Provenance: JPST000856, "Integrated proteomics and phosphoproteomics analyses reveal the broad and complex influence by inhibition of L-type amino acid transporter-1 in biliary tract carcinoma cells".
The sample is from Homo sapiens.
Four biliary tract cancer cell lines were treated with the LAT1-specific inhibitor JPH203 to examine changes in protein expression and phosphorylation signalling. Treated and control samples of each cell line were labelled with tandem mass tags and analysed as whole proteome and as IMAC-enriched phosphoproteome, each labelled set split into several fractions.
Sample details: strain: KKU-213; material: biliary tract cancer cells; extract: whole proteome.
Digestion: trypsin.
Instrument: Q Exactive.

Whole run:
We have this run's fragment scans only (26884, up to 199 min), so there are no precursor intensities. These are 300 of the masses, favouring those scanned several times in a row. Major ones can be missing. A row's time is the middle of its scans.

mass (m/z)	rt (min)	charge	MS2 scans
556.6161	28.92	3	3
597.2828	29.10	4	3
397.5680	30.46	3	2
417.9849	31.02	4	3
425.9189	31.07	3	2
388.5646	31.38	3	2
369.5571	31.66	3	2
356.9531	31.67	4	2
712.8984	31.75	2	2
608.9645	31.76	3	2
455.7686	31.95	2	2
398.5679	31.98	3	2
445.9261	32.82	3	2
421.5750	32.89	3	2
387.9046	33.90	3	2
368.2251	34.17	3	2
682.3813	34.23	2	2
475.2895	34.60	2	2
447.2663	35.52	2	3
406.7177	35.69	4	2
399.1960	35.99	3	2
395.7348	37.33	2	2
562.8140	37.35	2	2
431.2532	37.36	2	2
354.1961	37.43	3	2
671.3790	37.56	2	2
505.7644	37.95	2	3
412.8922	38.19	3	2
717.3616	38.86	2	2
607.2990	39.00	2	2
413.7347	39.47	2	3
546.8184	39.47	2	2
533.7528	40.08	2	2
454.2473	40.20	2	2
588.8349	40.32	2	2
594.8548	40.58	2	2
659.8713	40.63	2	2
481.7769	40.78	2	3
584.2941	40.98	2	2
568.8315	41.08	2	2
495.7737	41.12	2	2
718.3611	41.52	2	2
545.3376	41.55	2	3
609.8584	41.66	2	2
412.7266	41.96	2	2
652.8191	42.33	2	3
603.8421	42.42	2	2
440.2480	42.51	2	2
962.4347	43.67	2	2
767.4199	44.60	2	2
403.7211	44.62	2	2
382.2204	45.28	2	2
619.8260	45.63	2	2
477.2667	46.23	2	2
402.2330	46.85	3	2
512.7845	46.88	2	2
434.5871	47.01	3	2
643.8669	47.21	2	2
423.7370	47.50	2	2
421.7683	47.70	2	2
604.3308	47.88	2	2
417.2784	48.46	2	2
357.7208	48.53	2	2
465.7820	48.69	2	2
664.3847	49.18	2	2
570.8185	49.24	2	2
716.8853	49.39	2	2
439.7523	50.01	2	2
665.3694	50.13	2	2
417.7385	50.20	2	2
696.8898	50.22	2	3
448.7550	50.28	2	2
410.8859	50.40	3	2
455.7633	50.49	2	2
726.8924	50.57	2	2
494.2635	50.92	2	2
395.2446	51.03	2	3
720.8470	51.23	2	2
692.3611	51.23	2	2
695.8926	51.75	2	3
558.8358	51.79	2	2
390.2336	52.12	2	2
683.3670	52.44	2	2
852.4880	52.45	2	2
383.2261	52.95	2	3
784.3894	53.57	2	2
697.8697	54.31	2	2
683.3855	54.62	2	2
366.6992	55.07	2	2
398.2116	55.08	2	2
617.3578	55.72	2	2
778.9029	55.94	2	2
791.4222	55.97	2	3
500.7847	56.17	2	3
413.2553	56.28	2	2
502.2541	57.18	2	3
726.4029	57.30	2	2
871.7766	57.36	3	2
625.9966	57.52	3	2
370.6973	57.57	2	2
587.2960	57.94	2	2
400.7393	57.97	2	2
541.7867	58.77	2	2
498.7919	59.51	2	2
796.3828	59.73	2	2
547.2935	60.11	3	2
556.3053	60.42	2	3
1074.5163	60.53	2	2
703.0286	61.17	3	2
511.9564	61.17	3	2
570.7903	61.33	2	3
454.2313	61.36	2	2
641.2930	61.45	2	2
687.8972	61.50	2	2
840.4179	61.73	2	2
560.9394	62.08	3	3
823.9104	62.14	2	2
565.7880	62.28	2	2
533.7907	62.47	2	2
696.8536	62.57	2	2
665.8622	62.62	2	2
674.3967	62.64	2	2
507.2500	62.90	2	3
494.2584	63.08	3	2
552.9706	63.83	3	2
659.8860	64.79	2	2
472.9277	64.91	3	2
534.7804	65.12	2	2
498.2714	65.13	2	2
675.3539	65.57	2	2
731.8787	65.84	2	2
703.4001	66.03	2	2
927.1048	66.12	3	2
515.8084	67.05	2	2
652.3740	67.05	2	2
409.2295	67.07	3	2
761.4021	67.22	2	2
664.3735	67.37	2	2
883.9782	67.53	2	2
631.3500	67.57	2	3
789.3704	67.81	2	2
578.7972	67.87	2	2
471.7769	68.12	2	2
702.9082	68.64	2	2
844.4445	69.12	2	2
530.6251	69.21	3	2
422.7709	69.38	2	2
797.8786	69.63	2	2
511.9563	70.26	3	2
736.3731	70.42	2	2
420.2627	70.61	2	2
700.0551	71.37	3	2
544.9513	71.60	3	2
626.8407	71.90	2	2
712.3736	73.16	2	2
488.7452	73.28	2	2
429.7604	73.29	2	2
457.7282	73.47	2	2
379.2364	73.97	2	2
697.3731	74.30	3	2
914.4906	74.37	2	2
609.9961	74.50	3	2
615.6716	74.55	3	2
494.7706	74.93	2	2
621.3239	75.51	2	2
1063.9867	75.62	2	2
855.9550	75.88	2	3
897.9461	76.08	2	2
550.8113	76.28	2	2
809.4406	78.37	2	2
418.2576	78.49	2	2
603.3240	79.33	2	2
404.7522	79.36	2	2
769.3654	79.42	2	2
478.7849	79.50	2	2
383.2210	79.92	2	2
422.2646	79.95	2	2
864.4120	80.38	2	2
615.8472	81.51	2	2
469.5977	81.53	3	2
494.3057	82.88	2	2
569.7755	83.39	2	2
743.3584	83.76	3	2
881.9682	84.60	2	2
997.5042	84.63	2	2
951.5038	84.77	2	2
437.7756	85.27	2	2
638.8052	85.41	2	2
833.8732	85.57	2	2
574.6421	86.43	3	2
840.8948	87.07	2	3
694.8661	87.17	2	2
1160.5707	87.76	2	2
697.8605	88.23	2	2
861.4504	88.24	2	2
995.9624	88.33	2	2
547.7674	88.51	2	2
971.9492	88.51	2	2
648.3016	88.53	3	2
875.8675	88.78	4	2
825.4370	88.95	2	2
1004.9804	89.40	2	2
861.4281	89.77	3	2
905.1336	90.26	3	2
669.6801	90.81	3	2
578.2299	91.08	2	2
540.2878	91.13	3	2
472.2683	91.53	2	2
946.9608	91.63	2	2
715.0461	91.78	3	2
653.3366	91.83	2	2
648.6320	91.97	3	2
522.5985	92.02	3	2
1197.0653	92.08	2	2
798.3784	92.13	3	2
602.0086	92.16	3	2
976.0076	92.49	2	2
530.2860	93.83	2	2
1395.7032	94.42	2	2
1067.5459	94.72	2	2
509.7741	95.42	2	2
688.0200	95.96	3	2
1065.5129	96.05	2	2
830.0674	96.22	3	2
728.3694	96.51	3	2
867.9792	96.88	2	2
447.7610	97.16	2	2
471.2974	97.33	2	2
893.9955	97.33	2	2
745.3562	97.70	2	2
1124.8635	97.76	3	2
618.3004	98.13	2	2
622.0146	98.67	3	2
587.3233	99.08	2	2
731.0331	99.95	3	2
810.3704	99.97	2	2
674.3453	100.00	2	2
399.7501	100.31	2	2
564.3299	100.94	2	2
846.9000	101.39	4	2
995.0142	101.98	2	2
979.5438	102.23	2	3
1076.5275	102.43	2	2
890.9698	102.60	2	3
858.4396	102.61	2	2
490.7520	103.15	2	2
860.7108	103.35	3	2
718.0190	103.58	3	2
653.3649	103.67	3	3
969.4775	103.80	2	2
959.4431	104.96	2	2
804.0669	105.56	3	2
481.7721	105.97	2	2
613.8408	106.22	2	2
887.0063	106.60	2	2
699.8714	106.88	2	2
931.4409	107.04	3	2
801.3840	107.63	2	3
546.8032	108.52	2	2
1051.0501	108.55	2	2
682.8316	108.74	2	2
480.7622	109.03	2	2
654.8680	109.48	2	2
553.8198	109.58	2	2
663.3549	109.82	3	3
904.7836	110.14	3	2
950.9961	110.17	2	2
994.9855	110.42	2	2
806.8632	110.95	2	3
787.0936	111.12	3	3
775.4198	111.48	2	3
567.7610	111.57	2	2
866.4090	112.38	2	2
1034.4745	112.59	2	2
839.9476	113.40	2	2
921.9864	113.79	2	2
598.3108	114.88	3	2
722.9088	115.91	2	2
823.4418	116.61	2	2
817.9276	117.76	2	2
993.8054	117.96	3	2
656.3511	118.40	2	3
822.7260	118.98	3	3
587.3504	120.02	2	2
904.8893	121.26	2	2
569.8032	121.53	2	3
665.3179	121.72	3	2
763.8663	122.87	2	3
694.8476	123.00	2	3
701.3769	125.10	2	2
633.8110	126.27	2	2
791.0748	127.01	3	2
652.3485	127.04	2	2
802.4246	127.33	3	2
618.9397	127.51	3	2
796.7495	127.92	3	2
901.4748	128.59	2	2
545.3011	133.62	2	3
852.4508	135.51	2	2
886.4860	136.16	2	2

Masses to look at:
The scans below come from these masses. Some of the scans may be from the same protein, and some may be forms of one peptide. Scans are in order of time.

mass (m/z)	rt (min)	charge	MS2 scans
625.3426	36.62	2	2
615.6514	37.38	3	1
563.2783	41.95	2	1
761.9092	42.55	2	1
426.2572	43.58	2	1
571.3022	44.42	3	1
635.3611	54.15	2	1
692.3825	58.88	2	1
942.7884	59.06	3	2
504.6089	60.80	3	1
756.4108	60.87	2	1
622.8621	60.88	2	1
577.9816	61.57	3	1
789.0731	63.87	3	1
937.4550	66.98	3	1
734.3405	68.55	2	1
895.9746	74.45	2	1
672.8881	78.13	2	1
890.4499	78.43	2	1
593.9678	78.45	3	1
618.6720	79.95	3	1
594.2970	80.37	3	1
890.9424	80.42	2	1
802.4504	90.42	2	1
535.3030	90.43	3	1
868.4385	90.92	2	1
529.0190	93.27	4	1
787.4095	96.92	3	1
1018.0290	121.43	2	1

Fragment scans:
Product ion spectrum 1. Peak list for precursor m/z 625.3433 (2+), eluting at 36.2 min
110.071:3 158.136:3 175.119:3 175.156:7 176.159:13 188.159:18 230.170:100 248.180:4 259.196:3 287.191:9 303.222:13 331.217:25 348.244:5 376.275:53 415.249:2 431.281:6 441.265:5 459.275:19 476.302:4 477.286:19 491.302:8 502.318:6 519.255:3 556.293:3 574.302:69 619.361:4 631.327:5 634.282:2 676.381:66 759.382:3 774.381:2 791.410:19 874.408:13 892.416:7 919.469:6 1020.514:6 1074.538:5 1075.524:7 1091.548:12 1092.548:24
Match: [TMT6plex]-TQN[Deamidated]GQDK[TMT6plex]
P(correct): 99%
Runners-up: nothing close
From: Activity-dependent neuroprotector homeobox protein (ADNP, Q9H2P0)
Explained peaks:
ion	m/z
intact tag	230.170
a1	303.222
b1	331.217
y1	376.275
a2	431.281
b2-H2O	441.265
b2	459.275
y2	491.302
b3-H2O	556.293
b3	574.302
y3	619.361
b4	631.327
y4	676.381
b5	759.382
y5-NH3	774.381
y5	791.410
b6	874.408
y6	919.469

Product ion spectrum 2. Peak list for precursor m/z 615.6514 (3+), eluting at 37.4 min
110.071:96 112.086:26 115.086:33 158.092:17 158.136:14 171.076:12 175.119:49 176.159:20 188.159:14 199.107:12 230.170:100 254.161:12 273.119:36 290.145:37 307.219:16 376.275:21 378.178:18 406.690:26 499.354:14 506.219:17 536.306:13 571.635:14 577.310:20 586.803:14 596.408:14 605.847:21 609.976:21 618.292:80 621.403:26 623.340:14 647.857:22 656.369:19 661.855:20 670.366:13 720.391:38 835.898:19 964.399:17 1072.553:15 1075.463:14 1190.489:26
Match: [TMT6plex]-LRRPEGASNESERD
P(correct): 90%
Runners-up: nothing close
From: Peroxisomal membrane protein PEX14 (PEX14, O75381)
Explained peaks:
ion	m/z
imm(R-NH3)	112.086
intact tag	230.170
y2-NH3	273.119
y2	290.145
b2	499.354
y4	506.219
b9++	605.847
parent-NH3+++	609.976
b10-NH3++	661.855
b10++	670.366
y9	964.399
y11	1190.489

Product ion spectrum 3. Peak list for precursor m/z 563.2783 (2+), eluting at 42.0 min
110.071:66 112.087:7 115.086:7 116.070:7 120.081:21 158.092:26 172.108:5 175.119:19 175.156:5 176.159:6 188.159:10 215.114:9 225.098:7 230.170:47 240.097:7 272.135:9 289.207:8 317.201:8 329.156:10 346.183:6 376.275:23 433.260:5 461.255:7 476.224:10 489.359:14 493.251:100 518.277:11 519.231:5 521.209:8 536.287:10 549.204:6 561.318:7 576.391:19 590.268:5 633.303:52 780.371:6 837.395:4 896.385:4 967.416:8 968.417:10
Match: [TMT6plex]-SGSM[Oxidation]ATGNR
P(correct): 99%
Runners-up: nothing close
From: Calcium-activated chloride channel regulator 1 (CLCA1, A8K7I4)
Explained peaks:
ion	m/z
imm(R-NH3)	112.087
y1-NH3	158.092
y1	175.119
y4-H2O++	215.114
intact tag	230.170
y2-NH3	272.135
a1	289.207
b1	317.201
y3-NH3	329.156
y3	346.183
a3	433.260
b3	461.255
b6	780.371
b7	837.395

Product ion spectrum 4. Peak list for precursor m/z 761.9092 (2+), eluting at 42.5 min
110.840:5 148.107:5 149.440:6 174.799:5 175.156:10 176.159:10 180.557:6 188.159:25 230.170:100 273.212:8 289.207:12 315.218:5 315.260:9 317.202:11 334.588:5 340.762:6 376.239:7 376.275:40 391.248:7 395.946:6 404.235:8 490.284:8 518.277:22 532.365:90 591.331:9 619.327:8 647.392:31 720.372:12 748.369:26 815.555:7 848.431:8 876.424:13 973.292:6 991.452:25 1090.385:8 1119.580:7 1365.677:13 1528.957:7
Match: [TMT6plex]-SSNTEQN[Deamidated]GVK[TMT6plex]
P(correct): 99%
Runners-up: nothing close
From: Tudor domain-containing protein 3 (TDRD3, Q9H7E2)
Explained peaks:
ion	m/z
intact tag	230.170
a1	289.207
b1	317.202
a2	376.239
y1	376.275
b2	404.235
a3	490.284
b3	518.277
y3	532.365
a4	591.331
b4	619.327
y4	647.392
a5	720.372
b5	748.369
a6	848.431
b6	876.424
b7	991.452
y8	1119.580

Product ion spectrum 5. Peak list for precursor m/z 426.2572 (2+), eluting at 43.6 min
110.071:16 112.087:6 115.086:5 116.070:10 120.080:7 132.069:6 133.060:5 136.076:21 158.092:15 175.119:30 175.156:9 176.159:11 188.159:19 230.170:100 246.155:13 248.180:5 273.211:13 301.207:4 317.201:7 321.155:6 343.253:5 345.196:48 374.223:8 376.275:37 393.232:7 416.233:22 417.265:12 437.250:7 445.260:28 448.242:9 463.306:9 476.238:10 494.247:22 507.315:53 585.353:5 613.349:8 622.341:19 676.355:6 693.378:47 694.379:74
Match: no confident match

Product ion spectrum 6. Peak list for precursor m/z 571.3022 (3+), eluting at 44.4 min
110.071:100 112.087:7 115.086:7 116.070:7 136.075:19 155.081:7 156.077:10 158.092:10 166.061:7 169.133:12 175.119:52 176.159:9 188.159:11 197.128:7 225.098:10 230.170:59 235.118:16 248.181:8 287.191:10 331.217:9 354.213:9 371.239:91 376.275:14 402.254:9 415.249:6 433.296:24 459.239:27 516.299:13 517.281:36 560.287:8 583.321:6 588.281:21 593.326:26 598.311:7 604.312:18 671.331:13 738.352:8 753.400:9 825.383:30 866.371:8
Match: [TMT6plex]-TAN[Deamidated]SPGSGARPDPVR
P(correct): 99%
Runners-up: nothing close
From: Probable ATP-dependent RNA helicase DDX10 (DDX10, Q13206)
Explained peaks:
ion	m/z
imm(R-NH3)	112.087
y1-NH3	158.092
y1	175.119
intact tag	230.170
b1	331.217
y3-NH3	354.213
y3	371.239
b2	402.254
b3	517.281
y5	583.321
y12++	598.311
b4	604.312
b12++	671.331

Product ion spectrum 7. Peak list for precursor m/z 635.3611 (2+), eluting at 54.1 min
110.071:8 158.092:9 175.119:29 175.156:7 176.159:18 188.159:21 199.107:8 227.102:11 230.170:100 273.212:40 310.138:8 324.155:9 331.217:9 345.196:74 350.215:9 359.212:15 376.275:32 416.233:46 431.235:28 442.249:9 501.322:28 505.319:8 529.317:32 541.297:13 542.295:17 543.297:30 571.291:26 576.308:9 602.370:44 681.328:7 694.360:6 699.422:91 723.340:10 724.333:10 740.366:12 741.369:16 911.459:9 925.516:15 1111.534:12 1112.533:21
Match: [TMT6plex]-DPEPPEK[TMT6plex]
P(correct): 99%
Runners-up: nothing close
From: Exosome complex component 10 (EXOSC10, Q01780)
Explained peaks:
ion	m/z
intact tag	230.170
int(PEP)	324.155
b1	345.196
y4++	350.215
y1	376.275
b2	442.249
y2	505.319
a3	543.297
b3	571.291
y3	602.370
y4	699.422
y6	925.516

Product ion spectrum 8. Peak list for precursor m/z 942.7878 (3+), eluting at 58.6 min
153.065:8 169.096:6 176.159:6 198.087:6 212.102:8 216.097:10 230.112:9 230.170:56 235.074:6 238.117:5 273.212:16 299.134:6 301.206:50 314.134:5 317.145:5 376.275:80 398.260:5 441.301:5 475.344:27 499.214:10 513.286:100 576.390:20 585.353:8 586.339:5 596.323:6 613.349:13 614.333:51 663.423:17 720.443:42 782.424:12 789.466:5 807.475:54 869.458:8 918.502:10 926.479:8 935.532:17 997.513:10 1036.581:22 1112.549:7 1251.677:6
Match: [TMT6plex]-APN[Deamidated]TPASGAN[Deamidated]GDGSM[Oxidation]SQTQSGSTVK[TMT6plex]
P(correct): 98%
Runners-up: nothing close
From: Protease 1 (P15636, Achromobacter lyticus), a common contaminant
Explained peaks:
ion	m/z
int(PA)	169.096
int(SQ-H2O)	198.087
int(QT-H2O)	212.102
int(SQ)	216.097
int(QT)	230.112
intact tag	230.170
int(SM[Oxidation])	235.074
a1	273.212
int(SQT-H2O)	299.134
b1	301.206
int(PN[Deamidated]T)	314.134
int(SQT)	317.145
y1	376.275
b2	398.260
y2	475.344
int(PASGAN[Deamidated])	499.214
b3	513.286
y3	576.390
a4	586.339
b4-H2O	596.323
b4	614.333
y4	663.423
y5	720.443
b6	782.424
y6-H2O	789.466
y6	807.475
b7	869.458
y7-NH3	918.502
b8	926.479
y7	935.532
b9	997.513
y8	1036.581
b10	1112.549
y10	1251.677

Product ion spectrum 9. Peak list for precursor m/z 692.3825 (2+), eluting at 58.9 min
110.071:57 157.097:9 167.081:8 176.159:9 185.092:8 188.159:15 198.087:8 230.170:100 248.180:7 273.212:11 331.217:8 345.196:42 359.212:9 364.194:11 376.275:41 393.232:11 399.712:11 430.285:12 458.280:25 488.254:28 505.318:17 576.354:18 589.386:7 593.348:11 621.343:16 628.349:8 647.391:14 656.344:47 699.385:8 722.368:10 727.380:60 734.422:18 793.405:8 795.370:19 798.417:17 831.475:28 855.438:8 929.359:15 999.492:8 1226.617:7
Match: no reliable match

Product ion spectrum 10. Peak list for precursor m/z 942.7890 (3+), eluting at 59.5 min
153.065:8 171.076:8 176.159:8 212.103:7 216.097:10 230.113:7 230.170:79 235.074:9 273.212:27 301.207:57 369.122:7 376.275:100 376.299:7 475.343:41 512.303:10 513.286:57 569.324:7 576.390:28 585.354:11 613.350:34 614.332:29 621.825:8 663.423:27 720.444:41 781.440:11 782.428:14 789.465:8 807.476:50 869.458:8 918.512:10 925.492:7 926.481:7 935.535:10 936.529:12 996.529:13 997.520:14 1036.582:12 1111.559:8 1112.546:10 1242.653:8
Same precursor as scan 8. Recurring here: that scan's y1, y2, y3, y4, y5, y6, y7 and y8.
Match: [TMT6plex]-APN[Deamidated]TPASGAN[Deamidated]GDGSM[Oxidation]SQTQSGSTVK[TMT6plex]
P(correct): 80%
Runners-up: [TMT6plex]-APN[Deamidated]TPASGANGDGSM[Oxidation]SQTQSGSTVK[TMT6plex] via the M+1 peak (prob. 10%)
Deamidation and a 13C precursor both add about 1 Da.
From: Protease 1 (P15636, Achromobacter lyticus), a common contaminant
Explained peaks, assuming the first:
ion	m/z
int(QT-H2O)	212.103
int(SQ)	216.097
int(QT)	230.113
intact tag	230.170
int(SM[Oxidation])	235.074
a1	273.212
b1	301.207
y1	376.275
y2	475.343
b3	513.286
y3	576.390
b4	614.332
y4	663.423
y5	720.444
b6	782.428
y6-H2O	789.465
y6	807.476
b7	869.458
y7-NH3	918.512
b8	926.481
y7	935.535
b9	997.520
y8	1036.582
b10	1112.546

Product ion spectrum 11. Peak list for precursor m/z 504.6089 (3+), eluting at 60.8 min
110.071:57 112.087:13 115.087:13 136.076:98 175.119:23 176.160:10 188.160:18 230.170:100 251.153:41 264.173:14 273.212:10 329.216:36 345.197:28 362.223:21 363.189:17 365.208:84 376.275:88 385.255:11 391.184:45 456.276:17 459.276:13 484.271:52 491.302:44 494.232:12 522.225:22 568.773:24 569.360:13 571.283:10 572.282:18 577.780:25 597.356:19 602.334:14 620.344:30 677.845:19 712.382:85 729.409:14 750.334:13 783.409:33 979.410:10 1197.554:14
Match: [TMT6plex]-DRLDYEDK[TMT6plex]
P(correct): 99%
Runners-up: nothing close
From: Liprin-beta-1 (PPFIBP1, Q86W92)
Explained peaks:
ion	m/z
imm(R-NH3)	112.087
imm(Y)	136.076
intact tag	230.170
b2++	251.153
b1	345.197
b4++	365.208
y1	376.275
b2-NH3	484.271
y2	491.302
b7++	568.773
b3-NH3	597.356
y3-H2O	602.334
y3	620.344
b4-NH3	712.382
b4	729.409
y4	783.409

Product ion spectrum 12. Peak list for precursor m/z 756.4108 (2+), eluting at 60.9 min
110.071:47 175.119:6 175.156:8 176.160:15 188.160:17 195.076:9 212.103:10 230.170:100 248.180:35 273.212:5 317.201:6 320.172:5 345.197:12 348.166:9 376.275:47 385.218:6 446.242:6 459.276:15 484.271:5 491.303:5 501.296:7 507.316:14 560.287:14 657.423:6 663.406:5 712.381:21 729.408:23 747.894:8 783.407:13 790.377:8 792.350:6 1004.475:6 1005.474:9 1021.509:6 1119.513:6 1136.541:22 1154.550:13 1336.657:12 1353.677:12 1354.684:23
Same neutral mass as scan 11, at another charge and at about the same time. Recurring here: scan 11's b1, b4, y1, y2 and y4.
Match: [TMT6plex]-DRLDYEDK[TMT6plex]
P(correct): 99%
Runners-up: nothing close
From: Liprin-beta-1 (PPFIBP1, Q86W92)
Explained peaks:
ion	m/z
intact tag	230.170
a1	317.201
b1	345.197
y1	376.275
int(RLD)	385.218
b2-NH3	484.271
y2	491.303
b2	501.296
b4-NH3	712.381
b4	729.408
parent-NH3++	747.894
y4	783.407
b6	1021.509
b7-NH3	1119.513
b7	1136.541

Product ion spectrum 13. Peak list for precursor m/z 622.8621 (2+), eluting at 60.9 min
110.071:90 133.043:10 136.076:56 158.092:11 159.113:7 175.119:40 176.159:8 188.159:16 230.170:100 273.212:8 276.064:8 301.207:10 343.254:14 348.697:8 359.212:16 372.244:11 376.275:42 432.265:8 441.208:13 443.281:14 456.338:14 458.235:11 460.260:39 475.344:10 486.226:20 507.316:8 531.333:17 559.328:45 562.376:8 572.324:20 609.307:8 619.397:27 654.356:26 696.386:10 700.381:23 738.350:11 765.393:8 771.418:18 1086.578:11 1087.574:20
Match: [TMT6plex]-AAAEQAISVR
P(correct): 99%
Runners-up: nothing close
From: Exosome complex component 10 (EXOSC10, Q01780)
Explained peaks:
ion	m/z
y1-NH3	158.092
y1	175.119
intact tag	230.170
a1	273.212
b1	301.207
b2	372.244
b3	443.281
b4	572.324
b5	700.381
b6	771.418

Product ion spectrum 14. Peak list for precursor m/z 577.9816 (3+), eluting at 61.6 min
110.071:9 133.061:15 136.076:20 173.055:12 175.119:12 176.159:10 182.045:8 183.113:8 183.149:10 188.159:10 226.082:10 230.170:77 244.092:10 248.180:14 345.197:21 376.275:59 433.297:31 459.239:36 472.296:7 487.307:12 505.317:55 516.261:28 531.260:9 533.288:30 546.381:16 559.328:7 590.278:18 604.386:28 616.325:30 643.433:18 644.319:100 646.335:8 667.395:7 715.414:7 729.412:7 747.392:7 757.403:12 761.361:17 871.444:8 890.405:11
Match: [TMT6plex]-GGDGQINEQVEK[TMT6plex]
P(correct): 99%
Runners-up: nothing close
From: Peroxisomal membrane protein PEX14 (PEX14, O75381)
Explained peaks:
ion	m/z
int(GD)	173.055
int(NE-H2O)	226.082
intact tag	230.170
int(NE)	244.092
y1	376.275
b3	459.239
y2-H2O	487.307
y2	505.317
b4	516.261
y3	604.386
a5	616.325
b5	644.319
y4-NH3	715.414
a6	729.412
b6	757.403
b7	871.444

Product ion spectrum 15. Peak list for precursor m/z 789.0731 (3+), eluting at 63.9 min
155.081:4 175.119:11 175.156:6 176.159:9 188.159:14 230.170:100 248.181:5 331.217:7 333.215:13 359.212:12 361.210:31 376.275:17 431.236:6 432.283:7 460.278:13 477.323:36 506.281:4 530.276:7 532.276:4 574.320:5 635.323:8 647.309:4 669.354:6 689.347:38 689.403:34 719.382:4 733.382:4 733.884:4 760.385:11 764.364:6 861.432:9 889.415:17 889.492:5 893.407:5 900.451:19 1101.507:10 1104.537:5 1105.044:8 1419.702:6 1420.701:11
Match: [TMT6plex]-EFEEESK[TMT6plex]QPGVSEQQR
P(correct): 99%
Runners-up: nothing close
From: Metastasis-associated protein MTA2 (MTA2, O94776)
Explained peaks:
ion	m/z
y1	175.119
intact tag	230.170
a1	331.217
b1	359.212
y3	431.236
b2	506.281
b3	635.323
y5	647.309
b7++	669.354
b8++	733.382
b8++ isotope	733.884
b4	764.364
b5	893.407
y8	900.451

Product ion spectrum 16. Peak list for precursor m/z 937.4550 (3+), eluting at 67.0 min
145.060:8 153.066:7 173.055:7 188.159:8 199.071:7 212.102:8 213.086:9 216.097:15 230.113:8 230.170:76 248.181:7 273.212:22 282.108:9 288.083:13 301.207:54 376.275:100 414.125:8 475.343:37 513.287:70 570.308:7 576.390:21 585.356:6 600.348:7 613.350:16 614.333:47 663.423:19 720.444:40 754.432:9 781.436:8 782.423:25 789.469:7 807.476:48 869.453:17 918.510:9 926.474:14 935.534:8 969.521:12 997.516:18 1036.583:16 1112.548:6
Compared with scan 8, the neutral mass is about 16.00 Da lighter. Shared peaks include that scan's y1, y2, y3, y4, y5, y6, y7 and y8.
Match: [TMT6plex]-APN[Deamidated]TPASGAN[Deamidated]GDGSMSQTQSGSTVK[TMT6plex]
P(correct): 95%
Runners-up: nothing close
From: Protease 1 (P15636, Achromobacter lyticus), a common contaminant
Explained peaks:
ion	m/z
int(SG)	145.060
int(N[Deamidated]G)	173.055
int(QT-H2O)	212.102
int(PN[Deamidated])	213.086
int(SQ)	216.097
int(QT)	230.113
intact tag	230.170
a1	273.212
int(N[Deamidated]GD)	288.083
b1	301.207
y1	376.275
y2	475.343
b3	513.287
y3	576.390
b4	614.333
y4	663.423
y5	720.444
a6	754.432
b6	782.423
y6-H2O	789.469
y6	807.476
b7	869.453
y7-NH3	918.510
b8	926.474
y7	935.534
a9	969.521
b9	997.516
y8	1036.583
b10	1112.548

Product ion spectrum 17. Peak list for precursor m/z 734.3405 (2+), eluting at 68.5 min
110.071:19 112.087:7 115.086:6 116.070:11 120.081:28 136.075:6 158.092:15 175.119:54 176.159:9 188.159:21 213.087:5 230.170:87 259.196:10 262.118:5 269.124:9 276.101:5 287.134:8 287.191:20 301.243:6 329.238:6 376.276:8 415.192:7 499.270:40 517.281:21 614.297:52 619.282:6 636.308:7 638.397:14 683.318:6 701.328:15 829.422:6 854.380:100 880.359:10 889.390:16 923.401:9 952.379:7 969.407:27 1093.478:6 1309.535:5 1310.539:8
Match: [TMT6plex]-GPDN[Deamidated]SMGFGAER
P(correct): 99%
Runners-up: nothing close
From: Cold shock domain-containing protein E1 (CSDE1, O75534)
Explained peaks:
ion	m/z
imm(R-NH3)	112.087
imm(F)	120.081
y1-NH3	158.092
y1	175.119
int(PD)	213.087
intact tag	230.170
a1	259.196
int(GFG)	262.118
int(SMG)	276.101
y2-NH3	287.134
b1	287.191
y4-NH3	415.192
b3	499.270
b4	614.297
y6-NH3	619.282
y6	636.308
b5-H2O	683.318
b5	701.328
y8	854.380
b7	889.390
y9-NH3	952.379
y9	969.407
b9	1093.478

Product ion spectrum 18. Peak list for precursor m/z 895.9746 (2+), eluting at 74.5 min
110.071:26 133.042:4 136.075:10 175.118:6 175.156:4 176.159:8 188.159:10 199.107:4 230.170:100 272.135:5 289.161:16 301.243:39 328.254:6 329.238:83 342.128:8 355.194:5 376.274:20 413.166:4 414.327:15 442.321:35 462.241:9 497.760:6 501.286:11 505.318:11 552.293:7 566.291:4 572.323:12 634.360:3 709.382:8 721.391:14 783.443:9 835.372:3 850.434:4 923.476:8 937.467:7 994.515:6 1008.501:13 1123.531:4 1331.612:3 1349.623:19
Match: [TMT6plex]-VIPEDASESEEK[TMT6plex]
P(correct): 99%
Runners-up: nothing close
From: Activity-dependent neuroprotector homeobox protein (ADNP, Q9H2P0)
Explained peaks:
ion	m/z
intact tag	230.170
a1	301.243
b1	329.238
int(PED)	342.128
y1	376.274
int(PEDA)	413.166
a2	414.327
b2	442.321
y2	505.318
y3	634.360
y4	721.391
b5	783.443
y5	850.434
y6	937.467
y7	1008.501
y8	1123.531
y10-H2O	1331.612
y10	1349.623

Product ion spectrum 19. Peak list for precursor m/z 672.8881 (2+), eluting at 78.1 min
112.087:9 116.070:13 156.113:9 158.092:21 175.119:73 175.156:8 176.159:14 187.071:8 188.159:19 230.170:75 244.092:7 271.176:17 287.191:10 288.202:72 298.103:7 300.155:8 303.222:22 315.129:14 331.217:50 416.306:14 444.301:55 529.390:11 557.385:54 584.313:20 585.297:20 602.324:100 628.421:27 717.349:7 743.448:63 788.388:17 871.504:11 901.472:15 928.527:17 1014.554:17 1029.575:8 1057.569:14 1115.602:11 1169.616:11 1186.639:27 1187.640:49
Match: [TMT6plex]-TLLADQGEIR
P(correct): 99%
Runners-up: nothing close
From: Metastasis-associated protein MTA2 (MTA2, O94776)
Explained peaks:
ion	m/z
imm(R-NH3)	112.087
y1-NH3	158.092
y1	175.119
int(AD)	187.071
intact tag	230.170
int(DQ)	244.092
y2-NH3	271.176
y2	288.202
int(LAD)	300.155
a1	303.222
int(ADQ)	315.129
b1	331.217
a2	416.306
b2	444.301
a3	529.390
b3	557.385
y5-H2O	584.313
y5-NH3	585.297
y5	602.324
b4	628.421
y6	717.349
b5	743.448
y7	788.388
b6	871.504
y8	901.472
b7	928.527
y9	1014.554
a8	1029.575
b8	1057.569

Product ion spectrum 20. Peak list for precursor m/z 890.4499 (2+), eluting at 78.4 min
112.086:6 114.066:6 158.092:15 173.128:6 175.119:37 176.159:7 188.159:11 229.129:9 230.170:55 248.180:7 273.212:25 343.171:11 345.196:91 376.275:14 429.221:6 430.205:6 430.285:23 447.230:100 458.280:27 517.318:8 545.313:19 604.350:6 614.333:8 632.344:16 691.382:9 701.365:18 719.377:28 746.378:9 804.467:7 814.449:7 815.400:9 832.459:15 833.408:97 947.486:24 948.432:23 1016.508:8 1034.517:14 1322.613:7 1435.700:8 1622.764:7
Match: [TMT6plex]-DISSSLN[Deamidated]SLADSNAR
P(correct): 99%
Runners-up: nothing close
From: Metastasis-associated protein MTA2 (MTA2, O94776)
Explained peaks:
ion	m/z
imm(R-NH3)	112.086
y1-NH3	158.092
y1	175.119
y2-NH3	229.129
intact tag	230.170
y3-NH3	343.171
b1	345.196
y4-H2O	429.221
y4-NH3	430.205
a2	430.285
y4	447.230
b2	458.280
a3	517.318
b3	545.313
a4	604.350
b4-H2O	614.333
b4	632.344
a5	691.382
b5-H2O	701.365
b5	719.377
y7	746.378
a6	804.467
b6-H2O	814.449
y8-H2O	815.400
b6	832.459
y8	833.408
b7	947.486
y9	948.432
b8-H2O	1016.508
b8	1034.517
y13	1322.613
y14	1435.700

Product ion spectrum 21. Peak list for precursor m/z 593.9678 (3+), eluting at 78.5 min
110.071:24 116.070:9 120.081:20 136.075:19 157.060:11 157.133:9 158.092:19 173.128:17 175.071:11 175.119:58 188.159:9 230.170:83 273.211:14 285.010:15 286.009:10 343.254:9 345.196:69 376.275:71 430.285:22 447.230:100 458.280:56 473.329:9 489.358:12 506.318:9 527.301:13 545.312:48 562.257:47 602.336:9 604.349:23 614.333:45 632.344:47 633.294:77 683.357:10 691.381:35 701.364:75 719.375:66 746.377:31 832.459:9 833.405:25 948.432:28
Same neutral mass as scan 20, in a different charge state and at about the same time. The peaks in common include scan 20's b4, b5, b6, y1, y4, y7, y8 and y9.
Match: [TMT6plex]-DISSSLN[Deamidated]SLADSNAR
P(correct): 99%
Runners-up: nothing close
From: Metastasis-associated protein MTA2 (MTA2, O94776)
Explained peaks:
ion	m/z
int(SS-H2O)	157.060
y1-NH3	158.092
int(SS)	175.071
y1	175.119
intact tag	230.170
b1	345.196
a2	430.285
y4	447.230
b2	458.280
b3-H2O	527.301
b3	545.312
y5	562.257
a4	604.349
b4-H2O	614.333
b4	632.344
y6	633.294
a5	691.381
b5-H2O	701.364
b5	719.375
y7	746.377
b6	832.459
y8	833.405
y9	948.432

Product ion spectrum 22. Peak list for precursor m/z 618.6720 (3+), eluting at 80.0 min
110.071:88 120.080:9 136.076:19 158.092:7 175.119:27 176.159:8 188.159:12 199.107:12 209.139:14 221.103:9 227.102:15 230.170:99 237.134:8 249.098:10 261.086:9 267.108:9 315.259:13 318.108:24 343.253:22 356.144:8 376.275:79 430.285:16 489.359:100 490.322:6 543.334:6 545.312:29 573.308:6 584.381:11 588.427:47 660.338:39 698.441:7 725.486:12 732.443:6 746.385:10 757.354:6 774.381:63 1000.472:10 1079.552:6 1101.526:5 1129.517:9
Match: [TMT6plex]-ISN[Deamidated]DNPEEHVLK[TMT6plex]
P(correct): 99%
Runners-up: nothing close
From: Activity-dependent neuroprotector homeobox protein (ADNP, Q9H2P0)
Explained peaks:
ion	m/z
imm(H)	110.071
int(PE-CO)	199.107
int(HV-CO)	209.139
int(PE)	227.102
intact tag	230.170
int(HV)	237.134
int(EH-H2O)	249.098
int(EH)	267.108
a1	315.259
b1	343.253
int(PEE)	356.144
y1	376.275
b2	430.285
y2	489.359
b3	545.312
y3	588.427
b4	660.338
y4	725.486
a5	746.385
b5-NH3	757.354
b5	774.381
b7	1000.472
a8	1101.526
b8	1129.517

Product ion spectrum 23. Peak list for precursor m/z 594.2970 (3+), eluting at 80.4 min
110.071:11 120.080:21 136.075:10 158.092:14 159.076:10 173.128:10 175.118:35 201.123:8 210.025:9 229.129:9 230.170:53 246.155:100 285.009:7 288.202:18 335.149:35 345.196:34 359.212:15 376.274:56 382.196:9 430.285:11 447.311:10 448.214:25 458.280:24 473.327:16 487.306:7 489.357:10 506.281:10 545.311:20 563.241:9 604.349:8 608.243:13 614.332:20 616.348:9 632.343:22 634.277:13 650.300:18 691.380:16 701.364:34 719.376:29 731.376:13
Relative to scan 20, this peptide measures about 0.98 Da heavier. Shared peaks include that scan's b1, b2, b3, b4, b5 and y1. Shifted by that mass: scan 20's y4 to 448.214.
Match: [TMT6plex]-DISSSLN[Deamidated]SLADSN[Deamidated]AR
P(correct): 90%
Runners-up: nothing close
From: Metastasis-associated protein MTA2 (MTA2, O94776)
Explained peaks:
ion	m/z
y1-NH3	158.092
int(IS-CO)	173.128
y1	175.118
int(IS)	201.123
y2-NH3	229.129
intact tag	230.170
y2	246.155
b1	345.196
a2	430.285
y4	448.214
b2	458.280
b3	545.311
y5	563.241
a4	604.349
b4-H2O	614.332
b4	632.343
y6	634.277
a5	691.380
b5-H2O	701.364
b5	719.376

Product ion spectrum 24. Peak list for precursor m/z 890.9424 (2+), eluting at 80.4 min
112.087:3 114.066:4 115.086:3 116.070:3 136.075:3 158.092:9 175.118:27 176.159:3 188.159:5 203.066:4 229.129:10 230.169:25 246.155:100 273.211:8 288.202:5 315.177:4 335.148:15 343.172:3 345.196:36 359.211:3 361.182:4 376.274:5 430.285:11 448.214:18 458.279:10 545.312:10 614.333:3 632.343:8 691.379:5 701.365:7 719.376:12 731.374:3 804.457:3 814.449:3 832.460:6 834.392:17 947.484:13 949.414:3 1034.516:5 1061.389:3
Same neutral mass as scan 23, in a different charge state and at about the same time. The peaks in common include that scan's b1, b2, b3, b4, b5, y1, y2 and y4.
Match: [TMT6plex]-DISSSLN[Deamidated]SLADSN[Deamidated]AR
P(correct): 99%
Runners-up: nothing close
From: Metastasis-associated protein MTA2 (MTA2, O94776)
Explained peaks:
ion	m/z
imm(R-NH3)	112.087
y1-NH3	158.092
y1	175.118
int(N[Deamidated]S)	203.066
y2-NH3	229.129
intact tag	230.169
y2	246.155
y3-H2O	343.172
b1	345.196
y3	361.182
a2	430.285
y4	448.214
b2	458.279
b3	545.312
b4-H2O	614.333
b4	632.343
a5	691.379
b5-H2O	701.365
b5	719.376
b6-H2O	814.449
b6	832.460
y8	834.392
b7	947.484
y9	949.414
b8	1034.516

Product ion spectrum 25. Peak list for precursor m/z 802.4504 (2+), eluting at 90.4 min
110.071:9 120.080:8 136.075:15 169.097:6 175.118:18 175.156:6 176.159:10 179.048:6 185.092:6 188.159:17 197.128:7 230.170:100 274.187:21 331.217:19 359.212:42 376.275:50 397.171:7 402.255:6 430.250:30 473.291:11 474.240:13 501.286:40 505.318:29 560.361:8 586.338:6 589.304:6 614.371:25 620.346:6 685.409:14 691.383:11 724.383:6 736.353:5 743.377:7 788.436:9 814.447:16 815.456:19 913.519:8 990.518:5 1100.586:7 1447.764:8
Match: [TMT6plex]-EAALAEVADEK[TMT6plex]
P(correct): 99%
Runners-up: nothing close
From: Condensin complex subunit 2 (NCAPH, Q15003)
Explained peaks:
ion	m/z
intact tag	230.170
a1	331.217
b1	359.212
y1	376.275
a2	402.255
b2	430.250
a3	473.291
b3	501.286
y2	505.318
b4	614.371
y3	620.346
b5	685.409
y4	691.383
b6	814.447
b7	913.519

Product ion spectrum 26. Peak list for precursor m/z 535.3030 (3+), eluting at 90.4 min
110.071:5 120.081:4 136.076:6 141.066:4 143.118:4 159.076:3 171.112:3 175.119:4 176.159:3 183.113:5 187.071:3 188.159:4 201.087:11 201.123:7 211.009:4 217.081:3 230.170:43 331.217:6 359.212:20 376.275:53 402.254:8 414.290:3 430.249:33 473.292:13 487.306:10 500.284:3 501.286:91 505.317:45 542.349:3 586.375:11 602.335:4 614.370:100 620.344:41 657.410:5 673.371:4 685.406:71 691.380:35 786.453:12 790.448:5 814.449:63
Same neutral mass as scan 25, in a different charge state and at about the same time. Shared peaks include scan 25's b3, b4, b5, b6, y1, y2, y3 and y4.
Match: [TMT6plex]-EAALAEVADEK[TMT6plex]
P(correct): 99%
Runners-up: nothing close
From: Condensin complex subunit 2 (NCAPH, Q15003)
Explained peaks:
ion	m/z
int(VA-CO)	143.118
int(AD-CO)	159.076
int(VA)	171.112
int(AD)	187.071
int(AE)	201.087
intact tag	230.170
a1	331.217
b1	359.212
y1	376.275
a2	402.254
b2	430.249
a3	473.292
y2-H2O	487.306
b3	501.286
y2	505.317
a4	586.375
y3-H2O	602.335
b4	614.370
y3	620.344
a5	657.410
y4-H2O	673.371
b5	685.406
y4	691.380
a6	786.453
y5	790.448
b6	814.449

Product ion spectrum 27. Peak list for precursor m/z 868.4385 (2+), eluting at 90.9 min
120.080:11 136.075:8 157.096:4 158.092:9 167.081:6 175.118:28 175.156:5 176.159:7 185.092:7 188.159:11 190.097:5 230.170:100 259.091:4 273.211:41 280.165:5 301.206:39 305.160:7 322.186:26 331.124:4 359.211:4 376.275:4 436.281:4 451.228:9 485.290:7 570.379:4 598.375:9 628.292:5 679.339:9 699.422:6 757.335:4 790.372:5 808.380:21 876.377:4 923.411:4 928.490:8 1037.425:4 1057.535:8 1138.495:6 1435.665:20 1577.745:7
Match: [TMT6plex]-APSLTNDEVEEFR
P(correct): 99%
Runners-up: nothing close
From: Probable ATP-dependent RNA helicase DDX10 (DDX10, Q13206)
Explained peaks:
ion	m/z
imm(F)	120.080
int(PS-CO)	157.096
y1-NH3	158.092
int(PS-H2O)	167.081
y1	175.118
int(PS)	185.092
intact tag	230.170
int(EE)	259.091
a1	273.211
b1	301.206
y2-NH3	305.160
y2	322.186
int(TND)	331.124
y3	451.228
b3	485.290
a4	570.379
b4	598.375
int(PSLTND)	628.292
y5	679.339
b5	699.422
y6-H2O	790.372
y6	808.380
y7	923.411
b7	928.490
b8	1057.535
y9	1138.495
y12	1435.665

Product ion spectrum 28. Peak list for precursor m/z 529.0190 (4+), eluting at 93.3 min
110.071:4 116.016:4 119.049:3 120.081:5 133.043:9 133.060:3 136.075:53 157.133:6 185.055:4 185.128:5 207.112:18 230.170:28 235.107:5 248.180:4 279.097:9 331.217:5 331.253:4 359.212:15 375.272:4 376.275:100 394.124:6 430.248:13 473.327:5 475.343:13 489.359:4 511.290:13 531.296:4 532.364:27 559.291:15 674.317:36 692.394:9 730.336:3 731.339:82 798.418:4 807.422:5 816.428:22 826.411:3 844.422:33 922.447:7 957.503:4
Match: [TMT6plex]-EAEDGIIAYDDC[Carbamidomethyl]GVK[TMT6plex]
P(correct): 99%
Runners-up: nothing close
From: Cold shock domain-containing protein E1 (CSDE1, O75534)
Explained peaks:
ion	m/z
imm(C(cam))	133.043
imm(Y)	136.075
int(IA-CO)	157.133
int(IA)	185.128
int(AY-CO)	207.112
intact tag	230.170
int(AY)	235.107
int(YD)	279.097
a1	331.217
b1	359.212
y1	376.275
int(YDD)	394.124
b2	430.248
y2	475.343
a3	531.296
y3	532.364
b3	559.291
b4	674.317
y4	692.394
b5	731.339
y5	807.422
a6	816.428
b6-H2O	826.411
b6	844.422
y6	922.447
b7	957.503

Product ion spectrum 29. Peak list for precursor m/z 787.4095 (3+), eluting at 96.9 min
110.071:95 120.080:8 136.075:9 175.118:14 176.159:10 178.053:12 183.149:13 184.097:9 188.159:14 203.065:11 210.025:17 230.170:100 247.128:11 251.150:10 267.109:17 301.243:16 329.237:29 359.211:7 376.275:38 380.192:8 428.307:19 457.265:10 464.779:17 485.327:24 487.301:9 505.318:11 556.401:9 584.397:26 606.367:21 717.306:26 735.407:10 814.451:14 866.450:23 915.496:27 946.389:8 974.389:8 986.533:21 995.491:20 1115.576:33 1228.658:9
Match: [TMT6plex]-VVGVSDEAELHEMETEK[TMT6plex]
P(correct): 99%
Runners-up: nothing close
From: Histone-lysine N-methyltransferase 2D (KMT2D, O14686)
Explained peaks:
ion	m/z
imm(H)	110.071
int(SD)	203.065
intact tag	230.170
int(LH)	251.150
int(HE)	267.109
a1	301.243
b1	329.237
y1	376.275
int(ELH)	380.192
b2	428.307
b3	485.327
y2-H2O	487.301
y2	505.318
a4	556.401
b4	584.397
y3	606.367
y4	735.407
y5	866.450
b7	915.496
b8	986.533
y6	995.491
b9	1115.576
b10	1228.658

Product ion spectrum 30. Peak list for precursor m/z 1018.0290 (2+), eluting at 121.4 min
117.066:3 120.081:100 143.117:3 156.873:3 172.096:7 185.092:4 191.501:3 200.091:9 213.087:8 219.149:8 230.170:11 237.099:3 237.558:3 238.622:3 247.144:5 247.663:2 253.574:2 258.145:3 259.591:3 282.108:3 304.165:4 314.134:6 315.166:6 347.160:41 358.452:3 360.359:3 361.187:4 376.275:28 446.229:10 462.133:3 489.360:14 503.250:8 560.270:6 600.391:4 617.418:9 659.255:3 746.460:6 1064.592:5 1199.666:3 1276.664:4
Match: no confident match

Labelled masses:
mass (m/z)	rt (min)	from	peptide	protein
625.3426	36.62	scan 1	[TMT6plex]-TQN[Deamidated]GQDK[TMT6plex]	ADNP
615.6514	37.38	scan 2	[TMT6plex]-LRRPEGASNESERD	PEX14
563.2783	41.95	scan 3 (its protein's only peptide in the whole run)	[TMT6plex]-SGSM[Oxidation]ATGNR	CLCA1 (rests on one peptide)
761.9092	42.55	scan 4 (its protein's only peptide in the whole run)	[TMT6plex]-SSNTEQN[Deamidated]GVK[TMT6plex]	TDRD3 (rests on one peptide)
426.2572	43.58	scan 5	unassigned	-
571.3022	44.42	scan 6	[TMT6plex]-TAN[Deamidated]SPGSGARPDPVR	DDX10
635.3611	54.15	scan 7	[TMT6plex]-DPEPPEK[TMT6plex]	EXOSC10
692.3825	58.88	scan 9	unassigned	-
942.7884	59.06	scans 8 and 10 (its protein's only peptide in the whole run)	[TMT6plex]-APN[Deamidated]TPASGAN[Deamidated]GDGSM[Oxidation]SQTQSGSTVK[TMT6plex]	Protease 1 (P15636) of Achromobacter lyticus, a contaminant (rests on one peptide)
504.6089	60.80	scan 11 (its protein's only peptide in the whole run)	[TMT6plex]-DRLDYEDK[TMT6plex]	PPFIBP1 (rests on one peptide)
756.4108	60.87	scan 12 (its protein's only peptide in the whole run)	[TMT6plex]-DRLDYEDK[TMT6plex]	PPFIBP1 (rests on one peptide)
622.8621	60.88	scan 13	[TMT6plex]-AAAEQAISVR	EXOSC10
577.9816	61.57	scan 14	[TMT6plex]-GGDGQINEQVEK[TMT6plex]	PEX14
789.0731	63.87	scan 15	[TMT6plex]-EFEEESK[TMT6plex]QPGVSEQQR	MTA2
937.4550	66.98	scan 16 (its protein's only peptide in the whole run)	[TMT6plex]-APN[Deamidated]TPASGAN[Deamidated]GDGSMSQTQSGSTVK[TMT6plex]	Protease 1 (P15636) of Achromobacter lyticus, a contaminant (rests on one peptide)
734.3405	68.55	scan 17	[TMT6plex]-GPDN[Deamidated]SMGFGAER	CSDE1
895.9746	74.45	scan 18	[TMT6plex]-VIPEDASESEEK[TMT6plex]	ADNP
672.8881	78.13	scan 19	[TMT6plex]-TLLADQGEIR	MTA2
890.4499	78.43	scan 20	[TMT6plex]-DISSSLN[Deamidated]SLADSNAR	MTA2
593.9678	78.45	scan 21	[TMT6plex]-DISSSLN[Deamidated]SLADSNAR	MTA2
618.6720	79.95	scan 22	[TMT6plex]-ISN[Deamidated]DNPEEHVLK[TMT6plex]	ADNP
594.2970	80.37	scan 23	[TMT6plex]-DISSSLN[Deamidated]SLADSN[Deamidated]AR	MTA2
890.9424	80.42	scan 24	[TMT6plex]-DISSSLN[Deamidated]SLADSN[Deamidated]AR	MTA2
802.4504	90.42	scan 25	[TMT6plex]-EAALAEVADEK[TMT6plex]	NCAPH
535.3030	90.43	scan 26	[TMT6plex]-EAALAEVADEK[TMT6plex]	NCAPH
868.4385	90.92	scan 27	[TMT6plex]-APSLTNDEVEEFR	DDX10
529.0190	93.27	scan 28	[TMT6plex]-EAEDGIIAYDDC[Carbamidomethyl]GVK[TMT6plex]	CSDE1
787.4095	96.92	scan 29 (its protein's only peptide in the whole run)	[TMT6plex]-VVGVSDEAELHEMETEK[TMT6plex]	KMT2D (rests on one peptide)
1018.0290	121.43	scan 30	unassigned	-

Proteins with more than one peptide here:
- Scans 1, 18 and 22: 3 peptides of Activity-dependent neuroprotector homeobox protein (ADNP, Q9H2P0). These scans cover residues 693-699 and 903-926 of its 1102 residues.
- Scans 2 and 14: 2 peptides of Peroxisomal membrane protein PEX14 (PEX14, O75381). These scans cover residues 352-377 of its 377 residues.
- Scans 6 and 27: 2 peptides of Probable ATP-dependent RNA helicase DDX10 (DDX10, Q13206). These scans cover residues 4-18 and 537-549 of its 875 residues.
- Scans 7 and 13: 2 peptides of Exosome complex component 10 (EXOSC10, Q01780). These scans cover residues 759-768 and 807-813 of its 885 residues.
- Scans 15, 19, 20, 21, 23 and 24: 3 peptides of Metastasis-associated protein MTA2 (MTA2, O94776). These scans cover residues 50-80 and 139-148 of its 668 residues.
- Scans 17 and 28: 2 peptides of Cold shock domain-containing protein E1 (CSDE1, O75534). These scans cover residues 453-467 and 778-789 of its 798 residues.